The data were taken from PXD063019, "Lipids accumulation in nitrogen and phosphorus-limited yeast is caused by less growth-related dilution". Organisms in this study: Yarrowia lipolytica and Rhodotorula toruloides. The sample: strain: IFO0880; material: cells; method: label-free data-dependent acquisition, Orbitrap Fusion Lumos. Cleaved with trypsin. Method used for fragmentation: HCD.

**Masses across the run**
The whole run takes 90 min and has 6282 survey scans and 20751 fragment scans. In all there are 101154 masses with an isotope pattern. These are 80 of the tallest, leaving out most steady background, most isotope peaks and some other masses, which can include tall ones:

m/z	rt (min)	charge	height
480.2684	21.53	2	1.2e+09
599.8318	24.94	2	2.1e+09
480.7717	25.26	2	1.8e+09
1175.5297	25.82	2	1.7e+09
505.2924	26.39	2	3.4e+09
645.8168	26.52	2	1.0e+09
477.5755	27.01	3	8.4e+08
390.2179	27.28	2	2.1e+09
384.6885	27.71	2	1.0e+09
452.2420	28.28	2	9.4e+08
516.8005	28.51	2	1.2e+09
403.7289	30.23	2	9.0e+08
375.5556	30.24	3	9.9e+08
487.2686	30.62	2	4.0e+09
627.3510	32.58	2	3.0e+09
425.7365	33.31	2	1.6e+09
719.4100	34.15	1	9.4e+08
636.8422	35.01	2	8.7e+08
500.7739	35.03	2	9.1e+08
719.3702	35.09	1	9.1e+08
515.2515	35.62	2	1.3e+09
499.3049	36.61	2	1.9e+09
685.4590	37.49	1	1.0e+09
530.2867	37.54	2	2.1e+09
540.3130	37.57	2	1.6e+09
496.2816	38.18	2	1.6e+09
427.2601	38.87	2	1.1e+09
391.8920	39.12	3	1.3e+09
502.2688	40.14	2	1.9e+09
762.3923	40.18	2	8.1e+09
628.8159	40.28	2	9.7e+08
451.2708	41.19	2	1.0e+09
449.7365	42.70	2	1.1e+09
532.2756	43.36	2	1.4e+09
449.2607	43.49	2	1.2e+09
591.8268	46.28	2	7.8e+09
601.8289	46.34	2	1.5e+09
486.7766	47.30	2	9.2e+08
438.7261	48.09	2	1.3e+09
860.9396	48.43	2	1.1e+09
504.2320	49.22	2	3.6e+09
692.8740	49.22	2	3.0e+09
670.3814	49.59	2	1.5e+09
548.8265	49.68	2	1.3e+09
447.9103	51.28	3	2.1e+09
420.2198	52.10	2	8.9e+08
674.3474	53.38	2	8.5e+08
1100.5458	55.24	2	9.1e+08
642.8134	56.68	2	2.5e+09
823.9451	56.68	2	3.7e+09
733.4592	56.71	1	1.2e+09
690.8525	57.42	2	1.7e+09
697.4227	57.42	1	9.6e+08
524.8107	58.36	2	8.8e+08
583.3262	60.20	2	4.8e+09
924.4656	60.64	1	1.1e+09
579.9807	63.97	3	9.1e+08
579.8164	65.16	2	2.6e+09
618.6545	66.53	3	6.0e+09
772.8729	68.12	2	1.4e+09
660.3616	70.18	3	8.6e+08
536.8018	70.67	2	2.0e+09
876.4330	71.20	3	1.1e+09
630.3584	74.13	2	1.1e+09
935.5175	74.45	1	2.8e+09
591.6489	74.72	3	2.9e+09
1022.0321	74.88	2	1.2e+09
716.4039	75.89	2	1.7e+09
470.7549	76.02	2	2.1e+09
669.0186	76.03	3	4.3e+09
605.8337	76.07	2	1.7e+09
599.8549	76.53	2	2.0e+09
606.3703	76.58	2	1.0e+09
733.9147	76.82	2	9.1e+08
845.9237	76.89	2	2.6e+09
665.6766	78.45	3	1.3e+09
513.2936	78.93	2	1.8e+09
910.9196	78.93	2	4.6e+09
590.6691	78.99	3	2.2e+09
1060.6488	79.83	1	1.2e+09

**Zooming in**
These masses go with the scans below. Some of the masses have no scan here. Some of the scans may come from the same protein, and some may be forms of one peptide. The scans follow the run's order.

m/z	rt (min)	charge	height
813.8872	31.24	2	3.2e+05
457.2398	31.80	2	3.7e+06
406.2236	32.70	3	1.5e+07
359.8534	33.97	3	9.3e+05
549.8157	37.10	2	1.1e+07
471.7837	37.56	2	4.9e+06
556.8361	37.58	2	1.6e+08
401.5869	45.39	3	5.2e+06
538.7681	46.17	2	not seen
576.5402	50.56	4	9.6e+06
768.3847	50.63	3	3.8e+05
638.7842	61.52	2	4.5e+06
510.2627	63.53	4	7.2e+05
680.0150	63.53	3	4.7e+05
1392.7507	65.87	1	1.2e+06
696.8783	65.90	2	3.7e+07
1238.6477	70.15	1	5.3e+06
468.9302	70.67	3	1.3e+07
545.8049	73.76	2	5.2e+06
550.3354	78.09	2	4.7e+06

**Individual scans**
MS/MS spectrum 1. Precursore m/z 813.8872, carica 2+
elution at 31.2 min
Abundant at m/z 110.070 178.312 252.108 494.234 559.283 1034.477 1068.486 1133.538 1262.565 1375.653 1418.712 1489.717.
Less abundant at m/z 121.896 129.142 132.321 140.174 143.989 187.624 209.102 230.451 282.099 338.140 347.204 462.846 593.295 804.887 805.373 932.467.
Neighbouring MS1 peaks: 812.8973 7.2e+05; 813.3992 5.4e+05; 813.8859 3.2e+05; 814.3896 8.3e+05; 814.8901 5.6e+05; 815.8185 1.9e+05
Putative IDs:
  HNLEVTSATDPDTAR: firm
From: BY PROTMAP: gi|472585678|gb|EMS23229.1| GDP-fucose protein O-fucosyltransferase family protein [Rhodosporidium toruloides NP11] gi|647400635|emb|CDR46295.1| RHTO0S12e02520g1_1 [Rhodosporidium torul... (FGENESH: predicted gene_14.161, A0A0K3CQJ8)
Identified fragments:
- immonium H, 110.070
- b2, 252.108
- y3, 347.204
- b4, 494.234
- y5, 559.283
- b5, 593.295
- parent-H2O++, 804.887
- parent-NH3++, 805.373
- y10, 1034.477
- b10, 1068.486
- y11, 1133.538
- y12, 1262.565
- y13, 1375.653
- y14, 1489.717

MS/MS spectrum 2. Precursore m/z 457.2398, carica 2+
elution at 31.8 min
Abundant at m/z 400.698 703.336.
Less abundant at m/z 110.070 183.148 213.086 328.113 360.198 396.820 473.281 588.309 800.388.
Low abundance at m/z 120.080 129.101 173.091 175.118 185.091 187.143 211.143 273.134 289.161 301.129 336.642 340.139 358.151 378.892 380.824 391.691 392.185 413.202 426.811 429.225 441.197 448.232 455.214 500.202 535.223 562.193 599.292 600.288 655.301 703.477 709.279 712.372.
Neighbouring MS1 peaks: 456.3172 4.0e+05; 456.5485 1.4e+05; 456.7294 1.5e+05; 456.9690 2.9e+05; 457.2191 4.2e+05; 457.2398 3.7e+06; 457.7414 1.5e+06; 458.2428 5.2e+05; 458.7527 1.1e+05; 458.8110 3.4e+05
Putative IDs:
  LPDDIANR: firm
From: uracil phosphoribosyltransferase (Rt10032_c05g2309, A0A511KDC1)
Identified fragments:
- y1, 175.118
- a2, 183.148
- internal PD-CO, 185.091
- b2, 211.143
- internal PD, 213.086
- y2, 289.161
- internal PDD, 328.113
- y3, 360.198
- y7-H2O++, 391.691
- y7-NH3++, 392.185
- y7++, 400.698
- a4, 413.202
- b4, 441.197
- parent-H2O++, 448.232
- y4, 473.281
- y5, 588.309
- y6, 703.336
- y7, 800.388

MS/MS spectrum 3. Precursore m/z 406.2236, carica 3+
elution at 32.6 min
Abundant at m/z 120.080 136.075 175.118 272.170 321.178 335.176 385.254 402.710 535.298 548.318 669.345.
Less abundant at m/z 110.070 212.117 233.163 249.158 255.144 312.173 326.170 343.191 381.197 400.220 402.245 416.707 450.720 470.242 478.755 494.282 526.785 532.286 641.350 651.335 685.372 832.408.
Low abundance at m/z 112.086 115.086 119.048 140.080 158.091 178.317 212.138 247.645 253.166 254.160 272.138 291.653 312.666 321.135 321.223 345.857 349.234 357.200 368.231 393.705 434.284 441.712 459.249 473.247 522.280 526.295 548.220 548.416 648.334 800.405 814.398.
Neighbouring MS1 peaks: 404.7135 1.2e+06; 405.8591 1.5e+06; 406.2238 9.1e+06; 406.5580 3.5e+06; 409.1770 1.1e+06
Putative IDs:
  FIRDHYLPR: firm
From: Nop domain-containing protein (AAT19DRAFT_10163, A0A2S9ZZW9)
Identified fragments:
- immonium H, 110.070
- immonium R-NH3, 112.086
- immonium F, 120.080
- immonium Y, 136.075
- y1-NH3, 158.091
- y1, 175.118
- a2, 233.163
- y2-H2O, 254.160
- y2-NH3, 255.144
- y2, 272.170
- b5-H2O++, 326.170
- b5++, 335.176
- y5++, 343.191
- y8+++, 357.200
- y3-NH3, 368.231
- y3, 385.254
- parent-H2O+++, 400.220
- b6++, 416.707
- y7-NH3++, 470.242
- b7++, 473.247
- y7++, 478.755
- internal IRDH, 522.280
- y8-H2O++, 526.295
- y8-NH3++, 526.785
- b4, 532.286
- y8++, 535.298
- y4, 548.318
- a5, 641.350
- b5-H2O, 651.335
- b5, 669.345
- y5, 685.372
- y6, 800.405
- b6-H2O, 814.398
- b6, 832.408

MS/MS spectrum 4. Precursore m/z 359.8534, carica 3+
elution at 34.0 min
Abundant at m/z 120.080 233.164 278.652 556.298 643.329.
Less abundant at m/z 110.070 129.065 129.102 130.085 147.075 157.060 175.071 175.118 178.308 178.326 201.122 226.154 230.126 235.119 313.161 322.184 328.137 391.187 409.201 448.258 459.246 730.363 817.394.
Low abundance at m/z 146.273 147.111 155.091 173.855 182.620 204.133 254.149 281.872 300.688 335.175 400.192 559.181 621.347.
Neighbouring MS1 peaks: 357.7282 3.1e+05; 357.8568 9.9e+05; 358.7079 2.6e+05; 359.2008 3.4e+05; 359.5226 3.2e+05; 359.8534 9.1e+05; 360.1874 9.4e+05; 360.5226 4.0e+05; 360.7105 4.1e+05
Putative IDs:
  FISSSPHFR: firm
From: BY PROTMAP: gi|472582291|gb|EMS19983.1| DUF1630 family protein [Rhodosporidium toruloides NP11] gi|647400196|emb|CDR45468.1| RHTO0S11e00540g1_1 [Rhodosporidium toruloides] (FGENESH: predicted gene_3.17, A0A0K3CAY3)
Identified fragments:
- immonium H, 110.070
- immonium F, 120.080
- internal SS-CO, 147.075
- internal SS-H2O, 157.060
- internal SS, 175.071
- y1, 175.118
- internal IS, 201.122
- y3++, 230.126
- a2, 233.164
- internal PH, 235.119
- y4++, 278.652
- y5-H2O++, 313.161
- y2, 322.184
- y7-H2O++, 400.192
- y7++, 409.201
- y3, 459.246
- y4, 556.298
- y5, 643.329
- y6, 730.363
- y7, 817.394

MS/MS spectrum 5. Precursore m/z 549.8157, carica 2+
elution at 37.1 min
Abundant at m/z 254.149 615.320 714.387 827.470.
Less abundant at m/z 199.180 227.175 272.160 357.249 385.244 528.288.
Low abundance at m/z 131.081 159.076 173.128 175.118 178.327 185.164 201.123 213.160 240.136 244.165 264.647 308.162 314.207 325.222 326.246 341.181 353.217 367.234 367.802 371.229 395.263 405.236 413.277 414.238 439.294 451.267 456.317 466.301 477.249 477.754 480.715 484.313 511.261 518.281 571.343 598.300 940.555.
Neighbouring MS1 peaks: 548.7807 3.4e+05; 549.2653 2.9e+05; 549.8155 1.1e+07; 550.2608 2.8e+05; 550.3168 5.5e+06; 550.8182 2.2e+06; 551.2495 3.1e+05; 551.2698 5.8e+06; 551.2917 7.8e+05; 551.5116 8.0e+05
Putative IDs:
  ASIIVSPQQR: firm
From: a variant or close relative of BY PROTMAP: gi|342319412|gb|EGU11361.1| Glycosyltransferase family 69 protein [Rhodotorula glutinis ATCC 204091] (FGENESH: predicted gene_8.444, A0A0K3CIE2)
Identified fragments:
- a2, 131.081
- b2, 159.076
- internal SI-CO, 173.128
- y1, 175.118
- internal IV-CO, 185.164
- internal II-CO, 199.180
- internal SI, 201.123
- internal IV, 213.160
- internal II, 227.175
- a3, 244.165
- b3-H2O, 254.149
- b3, 272.160
- y5++, 308.162
- internal SII, 314.207
- internal IIV, 326.246
- a4, 357.249
- b4-H2O, 367.234
- b4, 385.244
- y7-H2O++, 405.236
- internal SIIV, 413.277
- y7++, 414.238
- a5, 456.317
- b5-H2O, 466.301
- b5, 484.313
- y4-NH3, 511.261
- y4, 528.288
- b6, 571.343
- y5, 615.320
- y6, 714.387
- y7, 827.470
- y8, 940.555

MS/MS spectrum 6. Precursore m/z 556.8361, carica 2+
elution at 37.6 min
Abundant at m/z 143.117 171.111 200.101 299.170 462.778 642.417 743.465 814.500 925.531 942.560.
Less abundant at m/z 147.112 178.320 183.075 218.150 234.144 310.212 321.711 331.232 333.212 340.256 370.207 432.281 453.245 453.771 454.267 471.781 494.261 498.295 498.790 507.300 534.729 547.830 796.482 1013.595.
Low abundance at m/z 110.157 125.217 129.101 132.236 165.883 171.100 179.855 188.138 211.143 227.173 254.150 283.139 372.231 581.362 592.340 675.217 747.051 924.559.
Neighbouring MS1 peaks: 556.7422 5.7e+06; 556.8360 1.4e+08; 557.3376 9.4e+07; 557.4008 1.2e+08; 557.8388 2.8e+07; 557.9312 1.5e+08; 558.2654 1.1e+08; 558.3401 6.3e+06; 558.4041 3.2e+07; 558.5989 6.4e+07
Putative IDs:
  VAQATPIVVSK: firm
From: BY PROTMAP: gi|472587321|gb|EMS24820.1| histone-like transcription factor (CBF/NF-Y) [Rhodosporidium toruloides NP11] gi|647401248|emb|CDR47362.1| RHTO0S14e02564g1_1 [Rhodosporidium toruloides] (FGENESH: predicted gene_2.606, A0A0K3CEF3)
Identified fragments:
- y1-H2O, 129.101
- a2, 143.117
- y1, 147.112
- b2, 171.111
- internal AQ, 200.101
- internal PI, 211.143
- y2, 234.144
- b3, 299.170
- internal PIV, 310.212
- y6++, 321.711
- y3, 333.212
- b4, 370.207
- y7++, 372.231
- y4, 432.281
- b5-H2O, 453.245
- y9-H2O++, 462.778
- y9++, 471.781
- y10-H2O++, 498.295
- y10-NH3++, 498.790
- y10++, 507.300
- parent-H2O++, 547.830
- y6, 642.417
- y7, 743.465
- y8-H2O, 796.482
- y8, 814.500
- y9-H2O, 924.559
- y9-NH3, 925.531
- y9, 942.560
- y10, 1013.595

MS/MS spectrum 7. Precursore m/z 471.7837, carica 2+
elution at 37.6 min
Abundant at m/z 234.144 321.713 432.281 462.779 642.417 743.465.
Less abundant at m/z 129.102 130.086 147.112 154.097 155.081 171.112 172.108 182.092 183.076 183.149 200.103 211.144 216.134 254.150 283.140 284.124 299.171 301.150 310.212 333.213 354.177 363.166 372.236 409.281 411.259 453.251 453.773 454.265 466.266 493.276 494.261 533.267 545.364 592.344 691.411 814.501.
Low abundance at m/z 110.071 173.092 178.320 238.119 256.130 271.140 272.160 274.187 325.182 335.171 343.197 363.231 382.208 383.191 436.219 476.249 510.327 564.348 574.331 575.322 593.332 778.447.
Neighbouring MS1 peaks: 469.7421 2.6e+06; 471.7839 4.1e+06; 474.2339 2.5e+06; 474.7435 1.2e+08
Against scan 6, the neutral mass is about 170.10 Da lighter. The two peak together, so the shorter may have broken off the longer in the ion source. Recurring here: that scan's y2, y3, y4, y6, y6++, y7, y7++ and y8. Shifted by that mass: that scan's b4 to 200.103 (b2 here).
Putative IDs:
  QATPIVVSK: firm
From: BY PROTMAP: gi|472587321|gb|EMS24820.1| histone-like transcription factor (CBF/NF-Y) [Rhodosporidium toruloides NP11] gi|647401248|emb|CDR47362.1| RHTO0S14e02564g1_1 [Rhodosporidium toruloides] (FGENESH: predicted gene_2.606, A0A0K3CEF3)
Identified fragments:
- y1-H2O, 129.102
- y1-NH3, 130.086
- y1, 147.112
- internal AT-H2O, 155.081
- a2, 172.108
- internal AT, 173.092
- b2-H2O, 182.092
- b2-NH3, 183.076
- internal PI-CO, 183.149
- b2, 200.103
- internal PI, 211.144
- y2-H2O, 216.134
- y2, 234.144
- b3-H2O, 283.140
- b3-NH3, 284.124
- b3, 301.150
- internal PIV, 310.212
- y6++, 321.713
- y3, 333.213
- y7-H2O++, 363.231
- y7++, 372.236
- internal PIVV, 409.281
- internal TPIV, 411.259
- y4, 432.281
- parent-H2O++, 462.779
- b5-H2O, 493.276
- b5-NH3, 494.261
- y5, 545.364
- b6-H2O, 592.344
- b6-NH3, 593.332
- y6, 642.417
- b7-H2O, 691.411
- y7, 743.465
- b8-H2O, 778.447
- y8, 814.501

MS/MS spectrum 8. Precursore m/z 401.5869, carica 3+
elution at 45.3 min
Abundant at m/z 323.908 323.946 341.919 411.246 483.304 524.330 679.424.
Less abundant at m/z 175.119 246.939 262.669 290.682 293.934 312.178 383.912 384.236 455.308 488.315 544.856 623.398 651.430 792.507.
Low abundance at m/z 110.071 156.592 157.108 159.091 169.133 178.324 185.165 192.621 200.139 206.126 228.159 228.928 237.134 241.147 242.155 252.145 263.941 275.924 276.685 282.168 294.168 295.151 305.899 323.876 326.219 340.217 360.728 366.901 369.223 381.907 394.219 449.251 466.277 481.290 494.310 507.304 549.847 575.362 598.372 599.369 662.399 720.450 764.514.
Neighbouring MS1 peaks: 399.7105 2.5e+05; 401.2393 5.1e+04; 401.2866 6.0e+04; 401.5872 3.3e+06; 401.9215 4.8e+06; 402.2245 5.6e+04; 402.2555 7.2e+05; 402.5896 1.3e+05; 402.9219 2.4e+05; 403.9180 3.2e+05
Putative IDs:
  NLRVPVLVHR: firm
From: Mitochondrial PGP phosphatase-domain containing protein (AAT19DRAFT_10900, A0A2S9ZYD4)
Identified fragments:
- immonium H, 110.071
- y2++, 156.592
- y1-H2O, 157.108
- y1, 175.119
- b3++, 192.621
- a2, 200.139
- y3++, 206.126
- internal VH, 237.134
- b4++, 242.155
- y4++, 262.669
- b5-NH3++, 282.168
- b5++, 290.682
- y2-H2O, 294.168
- y2-NH3, 295.151
- y2, 312.178
- b6++, 340.217
- y6++, 360.728
- b3, 384.236
- y3-NH3, 394.219
- y3, 411.246
- a4, 455.308
- b4-NH3, 466.277
- b4, 483.304
- y8++, 488.315
- y4-NH3, 507.304
- y4, 524.330
- y9++, 544.856
- y5, 623.398
- a6, 651.430
- b6-NH3, 662.399
- b6, 679.424
- y6, 720.450
- a7, 764.514
- b7, 792.507

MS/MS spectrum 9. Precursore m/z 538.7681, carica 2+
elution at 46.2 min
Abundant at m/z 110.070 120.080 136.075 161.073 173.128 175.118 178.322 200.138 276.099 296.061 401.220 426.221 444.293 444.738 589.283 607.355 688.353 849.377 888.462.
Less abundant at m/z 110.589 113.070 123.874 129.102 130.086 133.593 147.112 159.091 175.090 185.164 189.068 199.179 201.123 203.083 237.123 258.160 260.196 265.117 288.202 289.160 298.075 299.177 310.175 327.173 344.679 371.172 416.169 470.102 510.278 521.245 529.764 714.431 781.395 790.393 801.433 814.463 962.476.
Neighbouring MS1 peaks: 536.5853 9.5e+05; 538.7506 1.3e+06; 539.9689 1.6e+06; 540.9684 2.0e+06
Putative IDs:
  GMSIVYHNR: firm
From: 2-hydroxyacid dehydrogenase (AAT19DRAFT_12051, A0A2T0AF63)
Identified fragments:
- immonium H, 110.070
- immonium Y, 136.075
- a2, 161.073
- internal SI-CO, 173.128
- y1, 175.118
- b2, 189.068
- internal SI, 201.123
- b3, 276.099
- y2, 289.160
- y5++, 344.679
- b4-H2O, 371.172
- y6++, 401.220
- y3, 426.221
- y7++, 444.738
- parent-H2O++, 529.764
- y4, 589.283
- y5, 688.353
- y6, 801.433
- y7, 888.462

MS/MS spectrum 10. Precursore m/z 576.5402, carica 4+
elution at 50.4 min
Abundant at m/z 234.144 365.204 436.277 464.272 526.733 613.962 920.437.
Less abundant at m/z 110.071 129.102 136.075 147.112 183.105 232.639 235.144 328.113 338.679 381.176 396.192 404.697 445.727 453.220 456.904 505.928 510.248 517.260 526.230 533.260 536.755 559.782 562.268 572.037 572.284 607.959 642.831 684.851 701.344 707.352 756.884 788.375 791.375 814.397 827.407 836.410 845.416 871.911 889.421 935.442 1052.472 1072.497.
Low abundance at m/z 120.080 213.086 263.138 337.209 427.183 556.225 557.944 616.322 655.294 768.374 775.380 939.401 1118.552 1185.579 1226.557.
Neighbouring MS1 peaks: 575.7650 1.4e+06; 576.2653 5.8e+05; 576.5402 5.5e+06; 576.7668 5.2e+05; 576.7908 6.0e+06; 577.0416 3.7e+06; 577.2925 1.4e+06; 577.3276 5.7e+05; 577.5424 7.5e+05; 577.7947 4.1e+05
Putative IDs:
  RAHVPDDVEVLHFSSPPADSK: firm
From: ISWI chromatin-remodeling complex ATPase ISW2 (AAT19DRAFT_8977, A0A2T0AIT5)
Identified fragments:
- immonium H, 110.071
- immonium F, 120.080
- y1-H2O, 129.102
- y1, 147.112
- b3++, 183.105
- internal PD, 213.086
- b4++, 232.639
- y2, 234.144
- internal PDD, 328.113
- a3, 337.209
- b6++, 338.679
- b3, 365.204
- internal PPAD, 381.176
- b7++, 396.192
- internal VPDD, 427.183
- a4, 436.277
- b8++, 445.727
- b12+++, 456.904
- b4, 464.272
- b13+++, 505.928
- b9++, 510.248
- y5, 517.260
- y10++, 536.755
- internal PDDVE, 556.225
- b10++, 559.782
- parent-H2O++++, 572.037
- parent-NH3++++, 572.284
- y17+++, 613.962
- b11++, 616.322
- y12++, 642.831
- internal PDDVEV, 655.294
- b12++, 684.851
- y7, 701.344
- y13++, 707.352
- y14++, 756.884
- y8, 788.375
- b7, 791.375
- y15++, 814.397
- b15-H2O++, 836.410
- b15++, 845.416
- y16++, 871.911
- y17++, 920.437
- y9, 935.442
- y10, 1072.497
- b10, 1118.552
- y11, 1185.579

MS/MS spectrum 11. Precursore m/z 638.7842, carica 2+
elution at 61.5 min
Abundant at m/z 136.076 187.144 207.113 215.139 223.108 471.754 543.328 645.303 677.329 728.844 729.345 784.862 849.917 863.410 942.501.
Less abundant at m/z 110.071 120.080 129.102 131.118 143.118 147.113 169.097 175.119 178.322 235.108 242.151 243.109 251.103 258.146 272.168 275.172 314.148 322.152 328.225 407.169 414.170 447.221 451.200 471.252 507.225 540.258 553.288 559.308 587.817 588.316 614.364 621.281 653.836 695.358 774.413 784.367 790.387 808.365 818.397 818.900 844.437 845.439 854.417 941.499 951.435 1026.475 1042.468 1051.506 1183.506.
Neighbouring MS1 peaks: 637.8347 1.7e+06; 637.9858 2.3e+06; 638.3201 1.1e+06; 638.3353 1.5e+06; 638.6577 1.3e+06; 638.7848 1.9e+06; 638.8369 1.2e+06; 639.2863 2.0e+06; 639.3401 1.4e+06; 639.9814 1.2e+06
Putative IDs:
  SYYWGITYHS: fair
From: BY PROTMAP: gi|342319412|gb|EGU11361.1| Glycosyltransferase family 69 protein [Rhodotorula glutinis ATCC 204091] (FGENESH: predicted gene_8.444, A0A0K3CIE2), if the peptide is right
Identified fragments:
- immonium H, 110.071
- immonium Y, 136.076
- a2, 223.108
- y2, 243.109
- b2, 251.103
- b3, 414.170
- y4, 507.225
- y6, 677.329
- y7, 863.410
- y8, 1026.475

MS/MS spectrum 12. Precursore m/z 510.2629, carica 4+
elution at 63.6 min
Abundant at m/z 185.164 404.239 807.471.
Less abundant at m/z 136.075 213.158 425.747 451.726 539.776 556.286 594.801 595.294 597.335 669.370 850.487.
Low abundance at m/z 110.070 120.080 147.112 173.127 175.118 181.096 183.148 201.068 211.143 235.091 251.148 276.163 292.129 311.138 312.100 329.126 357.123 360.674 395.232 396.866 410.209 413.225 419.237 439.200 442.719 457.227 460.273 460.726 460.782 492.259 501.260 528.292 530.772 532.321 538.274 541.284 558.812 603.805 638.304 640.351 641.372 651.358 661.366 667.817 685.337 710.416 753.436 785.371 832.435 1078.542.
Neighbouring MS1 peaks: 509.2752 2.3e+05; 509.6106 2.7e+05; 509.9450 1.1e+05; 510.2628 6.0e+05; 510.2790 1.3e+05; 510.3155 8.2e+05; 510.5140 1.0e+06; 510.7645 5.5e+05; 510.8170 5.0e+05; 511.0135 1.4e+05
Putative IDs:
  LHTGFIYQC(nem)PLVQHTR: firm
From: Nop domain-containing protein (AAT19DRAFT_10163, A0A2S9ZZW9)
Identified fragments:
- immonium H, 110.070
- immonium F, 120.080
- immonium Y, 136.075
- y1, 175.118
- b2, 251.148
- y2, 276.163
- y3, 413.225
- y7++, 425.747
- internal C(nem)PL, 439.200
- y10+++, 457.227
- a5, 528.292
- y8-H2O++, 530.772
- b5-H2O, 538.274
- y8++, 539.776
- y4, 541.284
- b5, 556.286
- y9-H2O++, 594.801
- y9-NH3++, 595.294
- y9++, 603.805
- y5, 640.351
- a6, 641.372
- b6-H2O, 651.358
- b6, 669.370
- y10++, 685.337
- y6, 753.436
- b7, 832.435
- y7, 850.487
- y8, 1078.542

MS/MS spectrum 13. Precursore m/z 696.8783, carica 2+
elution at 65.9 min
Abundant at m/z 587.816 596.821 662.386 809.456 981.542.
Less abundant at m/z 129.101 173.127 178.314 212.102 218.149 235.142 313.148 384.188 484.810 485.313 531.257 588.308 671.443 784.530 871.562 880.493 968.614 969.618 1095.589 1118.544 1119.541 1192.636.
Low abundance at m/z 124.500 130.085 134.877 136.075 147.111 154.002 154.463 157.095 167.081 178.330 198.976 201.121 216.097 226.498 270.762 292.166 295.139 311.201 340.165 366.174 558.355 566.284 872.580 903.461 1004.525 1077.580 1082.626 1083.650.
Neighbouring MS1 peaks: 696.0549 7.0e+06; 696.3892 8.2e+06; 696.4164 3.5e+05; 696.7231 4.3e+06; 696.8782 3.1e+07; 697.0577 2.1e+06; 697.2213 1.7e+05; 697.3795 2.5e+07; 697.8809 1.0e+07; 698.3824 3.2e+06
Putative IDs:
  SLPNTAFPYAIAK: firm
From: BY PROTMAP: gi|342319412|gb|EGU11361.1| Glycosyltransferase family 69 protein [Rhodotorula glutinis ATCC 204091] (FGENESH: predicted gene_8.444, A0A0K3CIE2)
Identified fragments:
- y1-H2O, 129.101
- y1-NH3, 130.085
- immonium Y, 136.075
- y1, 147.111
- a2, 173.127
- b2, 201.121
- internal PN, 212.102
- internal NT, 216.097
- y2, 218.149
- internal PNT-H2O, 295.139
- internal PNT, 313.148
- internal PNTA, 384.188
- internal PNTAF, 531.257
- y11-H2O++, 587.816
- y11-NH3++, 588.308
- y11++, 596.821
- y6, 662.386
- y7, 809.456
- y8, 880.493
- y9, 981.542
- y10-H2O, 1077.580
- y10, 1095.589
- y11, 1192.636

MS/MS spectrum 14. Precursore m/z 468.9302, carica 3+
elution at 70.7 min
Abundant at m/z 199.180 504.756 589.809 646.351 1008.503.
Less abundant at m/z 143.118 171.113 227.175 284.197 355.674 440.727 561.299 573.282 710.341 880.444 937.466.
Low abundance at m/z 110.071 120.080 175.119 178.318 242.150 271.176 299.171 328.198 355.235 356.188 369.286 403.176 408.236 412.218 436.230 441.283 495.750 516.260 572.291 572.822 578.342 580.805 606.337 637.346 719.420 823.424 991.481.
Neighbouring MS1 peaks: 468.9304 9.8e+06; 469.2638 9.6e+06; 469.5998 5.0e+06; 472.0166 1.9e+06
Putative IDs:
  ILGIAGGLHGLC(nem)R: firm
From: Nop domain-containing protein (AAT19DRAFT_10163, A0A2S9ZZW9)
Identified fragments:
- immonium H, 110.071
- internal LG-CO, 143.118
- internal LG, 171.113
- y1, 175.119
- a2, 199.180
- b2, 227.175
- internal GIA, 242.150
- b3, 284.197
- internal GIAG, 299.171
- internal LGIA, 355.235
- y5++, 355.674
- y2, 403.176
- y6++, 412.218
- y7++, 440.727
- y9++, 504.756
- y3, 516.260
- y10++, 561.299
- y4, 573.282
- y11++, 589.809
- y12++, 646.351
- y5, 710.341
- y6, 823.424
- y7, 880.444
- y8, 937.466
- y9-NH3, 991.481
- y9, 1008.503

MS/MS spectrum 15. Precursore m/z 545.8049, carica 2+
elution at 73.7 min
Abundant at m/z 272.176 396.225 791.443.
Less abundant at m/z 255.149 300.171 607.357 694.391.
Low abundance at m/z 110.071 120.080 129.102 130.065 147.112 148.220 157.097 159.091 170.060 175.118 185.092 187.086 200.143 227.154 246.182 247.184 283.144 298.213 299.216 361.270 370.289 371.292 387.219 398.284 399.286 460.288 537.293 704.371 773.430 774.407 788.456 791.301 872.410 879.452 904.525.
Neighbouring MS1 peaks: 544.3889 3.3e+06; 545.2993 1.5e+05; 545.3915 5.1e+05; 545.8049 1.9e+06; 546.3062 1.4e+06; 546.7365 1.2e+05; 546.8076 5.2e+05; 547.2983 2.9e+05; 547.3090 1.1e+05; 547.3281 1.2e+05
Putative IDs:
  WLPSFTAIR: firm
From: ISWI chromatin-remodeling complex ATPase ISW2 (AAT19DRAFT_8977, A0A2T0AIT5)
Identified fragments:
- immonium F, 120.080
- internal PS-CO, 157.097
- immonium W, 159.091
- y1, 175.118
- internal PS, 185.092
- a2, 272.176
- b2, 300.171
- y7-H2O++, 387.219
- y7++, 396.225
- y4, 460.288
- parent-NH3++, 537.293
- y5, 607.357
- y6, 694.391
- y7-H2O, 773.430
- y7, 791.443
- y8, 904.525

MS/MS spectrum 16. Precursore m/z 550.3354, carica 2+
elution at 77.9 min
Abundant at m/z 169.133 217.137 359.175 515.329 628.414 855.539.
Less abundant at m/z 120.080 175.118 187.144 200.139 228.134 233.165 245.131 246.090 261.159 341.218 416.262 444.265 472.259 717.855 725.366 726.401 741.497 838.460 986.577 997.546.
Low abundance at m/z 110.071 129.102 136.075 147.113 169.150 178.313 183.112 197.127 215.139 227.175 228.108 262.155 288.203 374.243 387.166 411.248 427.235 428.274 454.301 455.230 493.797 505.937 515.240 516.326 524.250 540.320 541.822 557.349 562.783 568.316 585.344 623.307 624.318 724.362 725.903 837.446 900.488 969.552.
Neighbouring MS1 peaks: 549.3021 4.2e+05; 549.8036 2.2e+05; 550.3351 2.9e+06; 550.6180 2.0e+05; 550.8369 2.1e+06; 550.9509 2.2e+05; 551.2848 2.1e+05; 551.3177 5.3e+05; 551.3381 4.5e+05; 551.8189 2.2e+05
Putative IDs:
  LMNLLVQLR: firm
From: ISWI chromatin-remodeling complex ATPase ISW2 (AAT19DRAFT_8977, A0A2T0AIT5)
Identified fragments:
- y1, 175.118
- internal NL-CO, 200.139
- a2, 217.137
- internal LL, 227.175
- internal NL, 228.134
- b2, 245.131
- internal MN, 246.090
- y2, 288.203
- internal NLL, 341.218
- b3, 359.175
- y3, 416.262
- y7++, 428.274
- a4, 444.265
- internal LLVQ, 454.301
- b4-NH3, 455.230
- b4, 472.259
- y8++, 493.797
- y4, 515.329
- parent-NH3++, 541.822
- a5, 557.349
- b5-NH3, 568.316
- b5, 585.344
- y5, 628.414
- y6, 741.497
- y7, 855.539
- y8-NH3, 969.552
- y8, 986.577

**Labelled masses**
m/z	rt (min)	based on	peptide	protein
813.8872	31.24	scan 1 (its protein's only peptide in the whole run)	HNLEVTSATDPDTAR	BY PROTMAP: gi|472585678|gb|EMS23229.1| GDP-fucose protein O-fucosyltransferase family protein [Rhodosporidium toruloides NP11] gi|647400635|emb|CDR46295.1| RHTO0S12e02520g1_1 [Rhodosporidium torul... (A0A0K3CQJ8) (rests on one peptide)
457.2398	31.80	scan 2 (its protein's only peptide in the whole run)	LPDDIANR	uracil phosphoribosyltransferase (A0A511KDC1) (rests on one peptide)
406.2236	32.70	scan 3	FIRDHYLPR	Nop domain-containing protein (A0A2S9ZZW9)
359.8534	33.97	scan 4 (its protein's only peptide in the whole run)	FISSSPHFR	BY PROTMAP: gi|472582291|gb|EMS19983.1| DUF1630 family protein [Rhodosporidium toruloides NP11] gi|647400196|emb|CDR45468.1| RHTO0S11e00540g1_1 [Rhodosporidium toruloides] (A0A0K3CAY3) (rests on one peptide)
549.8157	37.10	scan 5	ASIIVSPQQR	a variant or close relative of BY PROTMAP: gi|342319412|gb|EGU11361.1| Glycosyltransferase family 69 protein [Rhodotorula glutinis ATCC 204091] (A0A0K3CIE2)
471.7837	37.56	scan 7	QATPIVVSK	BY PROTMAP: gi|472587321|gb|EMS24820.1| histone-like transcription factor (CBF/NF-Y) [Rhodosporidium toruloides NP11] gi|647401248|emb|CDR47362.1| RHTO0S14e02564g1_1 [Rhodosporidium toruloides] (A0A0K3CEF3)
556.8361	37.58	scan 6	VAQATPIVVSK	BY PROTMAP: gi|472587321|gb|EMS24820.1| histone-like transcription factor (CBF/NF-Y) [Rhodosporidium toruloides NP11] gi|647401248|emb|CDR47362.1| RHTO0S14e02564g1_1 [Rhodosporidium toruloides] (A0A0K3CEF3)
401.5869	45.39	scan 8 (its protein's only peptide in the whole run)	NLRVPVLVHR	Mitochondrial PGP phosphatase-domain containing protein (A0A2S9ZYD4) (rests on one peptide)
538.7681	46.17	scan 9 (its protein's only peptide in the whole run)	GMSIVYHNR	2-hydroxyacid dehydrogenase (A0A2T0AF63) (rests on one peptide)
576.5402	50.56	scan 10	RAHVPDDVEVLHFSSPPADSK	ISWI chromatin-remodeling complex ATPase ISW2 (A0A2T0AIT5)
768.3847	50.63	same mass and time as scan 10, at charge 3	RAHVPDDVEVLHFSSPPADSK	ISWI chromatin-remodeling complex ATPase ISW2 (A0A2T0AIT5)
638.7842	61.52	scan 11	SYYWGITYHS (uncertain)	BY PROTMAP: gi|342319412|gb|EGU11361.1| Glycosyltransferase family 69 protein [Rhodotorula glutinis ATCC 204091] (A0A0K3CIE2), if the peptide is right
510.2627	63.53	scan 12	LHTGFIYQC(nem)PLVQHTR	Nop domain-containing protein (A0A2S9ZZW9)
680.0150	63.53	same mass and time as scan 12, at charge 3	LHTGFIYQC(nem)PLVQHTR	Nop domain-containing protein (A0A2S9ZZW9)
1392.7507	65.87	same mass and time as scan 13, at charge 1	SLPNTAFPYAIAK	BY PROTMAP: gi|342319412|gb|EGU11361.1| Glycosyltransferase family 69 protein [Rhodotorula glutinis ATCC 204091] (A0A0K3CIE2)
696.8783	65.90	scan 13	SLPNTAFPYAIAK	BY PROTMAP: gi|342319412|gb|EGU11361.1| Glycosyltransferase family 69 protein [Rhodotorula glutinis ATCC 204091] (A0A0K3CIE2)
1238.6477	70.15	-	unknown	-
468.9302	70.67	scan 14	ILGIAGGLHGLC(nem)R	Nop domain-containing protein (A0A2S9ZZW9)
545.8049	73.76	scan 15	WLPSFTAIR	ISWI chromatin-remodeling complex ATPase ISW2 (A0A2T0AIT5)
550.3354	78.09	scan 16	LMNLLVQLR	ISWI chromatin-remodeling complex ATPase ISW2 (A0A2T0AIT5)

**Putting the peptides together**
- Scans 3, 12 and 14: 3 peptides of Nop domain-containing protein (AAT19DRAFT_10163, A0A2S9ZZW9). These scans cover residues 161-169, 276-288 and 317-332 of its 544 residues.
- Scans 5 and 13: 2 peptides of BY PROTMAP: gi|342319412|gb|EGU11361.1| Glycosyltransferase family 69 protein [Rhodotorula glutinis ATCC 204091] (FGENESH: predicted gene_8.444, A0A0K3CIE2) or of its close relatives. Scan 11 may belong here too.
- Scans 6 and 7: 2 peptides of BY PROTMAP: gi|472587321|gb|EMS24820.1| histone-like transcription factor (CBF/NF-Y) [Rhodosporidium toruloides NP11] gi|647401248|emb|CDR47362.1| RHTO0S14e02564g1_1 [Rhodosporidium toruloides] (FGENESH: predicted gene_2.606, A0A0K3CEF3). These scans cover residues 28-38 of its 155 residues.
- Scans 10, 15 and 16: 3 peptides of ISWI chromatin-remodeling complex ATPase ISW2 (AAT19DRAFT_8977, A0A2T0AIT5). These scans cover residues 92-112, 270-278 and 559-567 of its 1084 residues.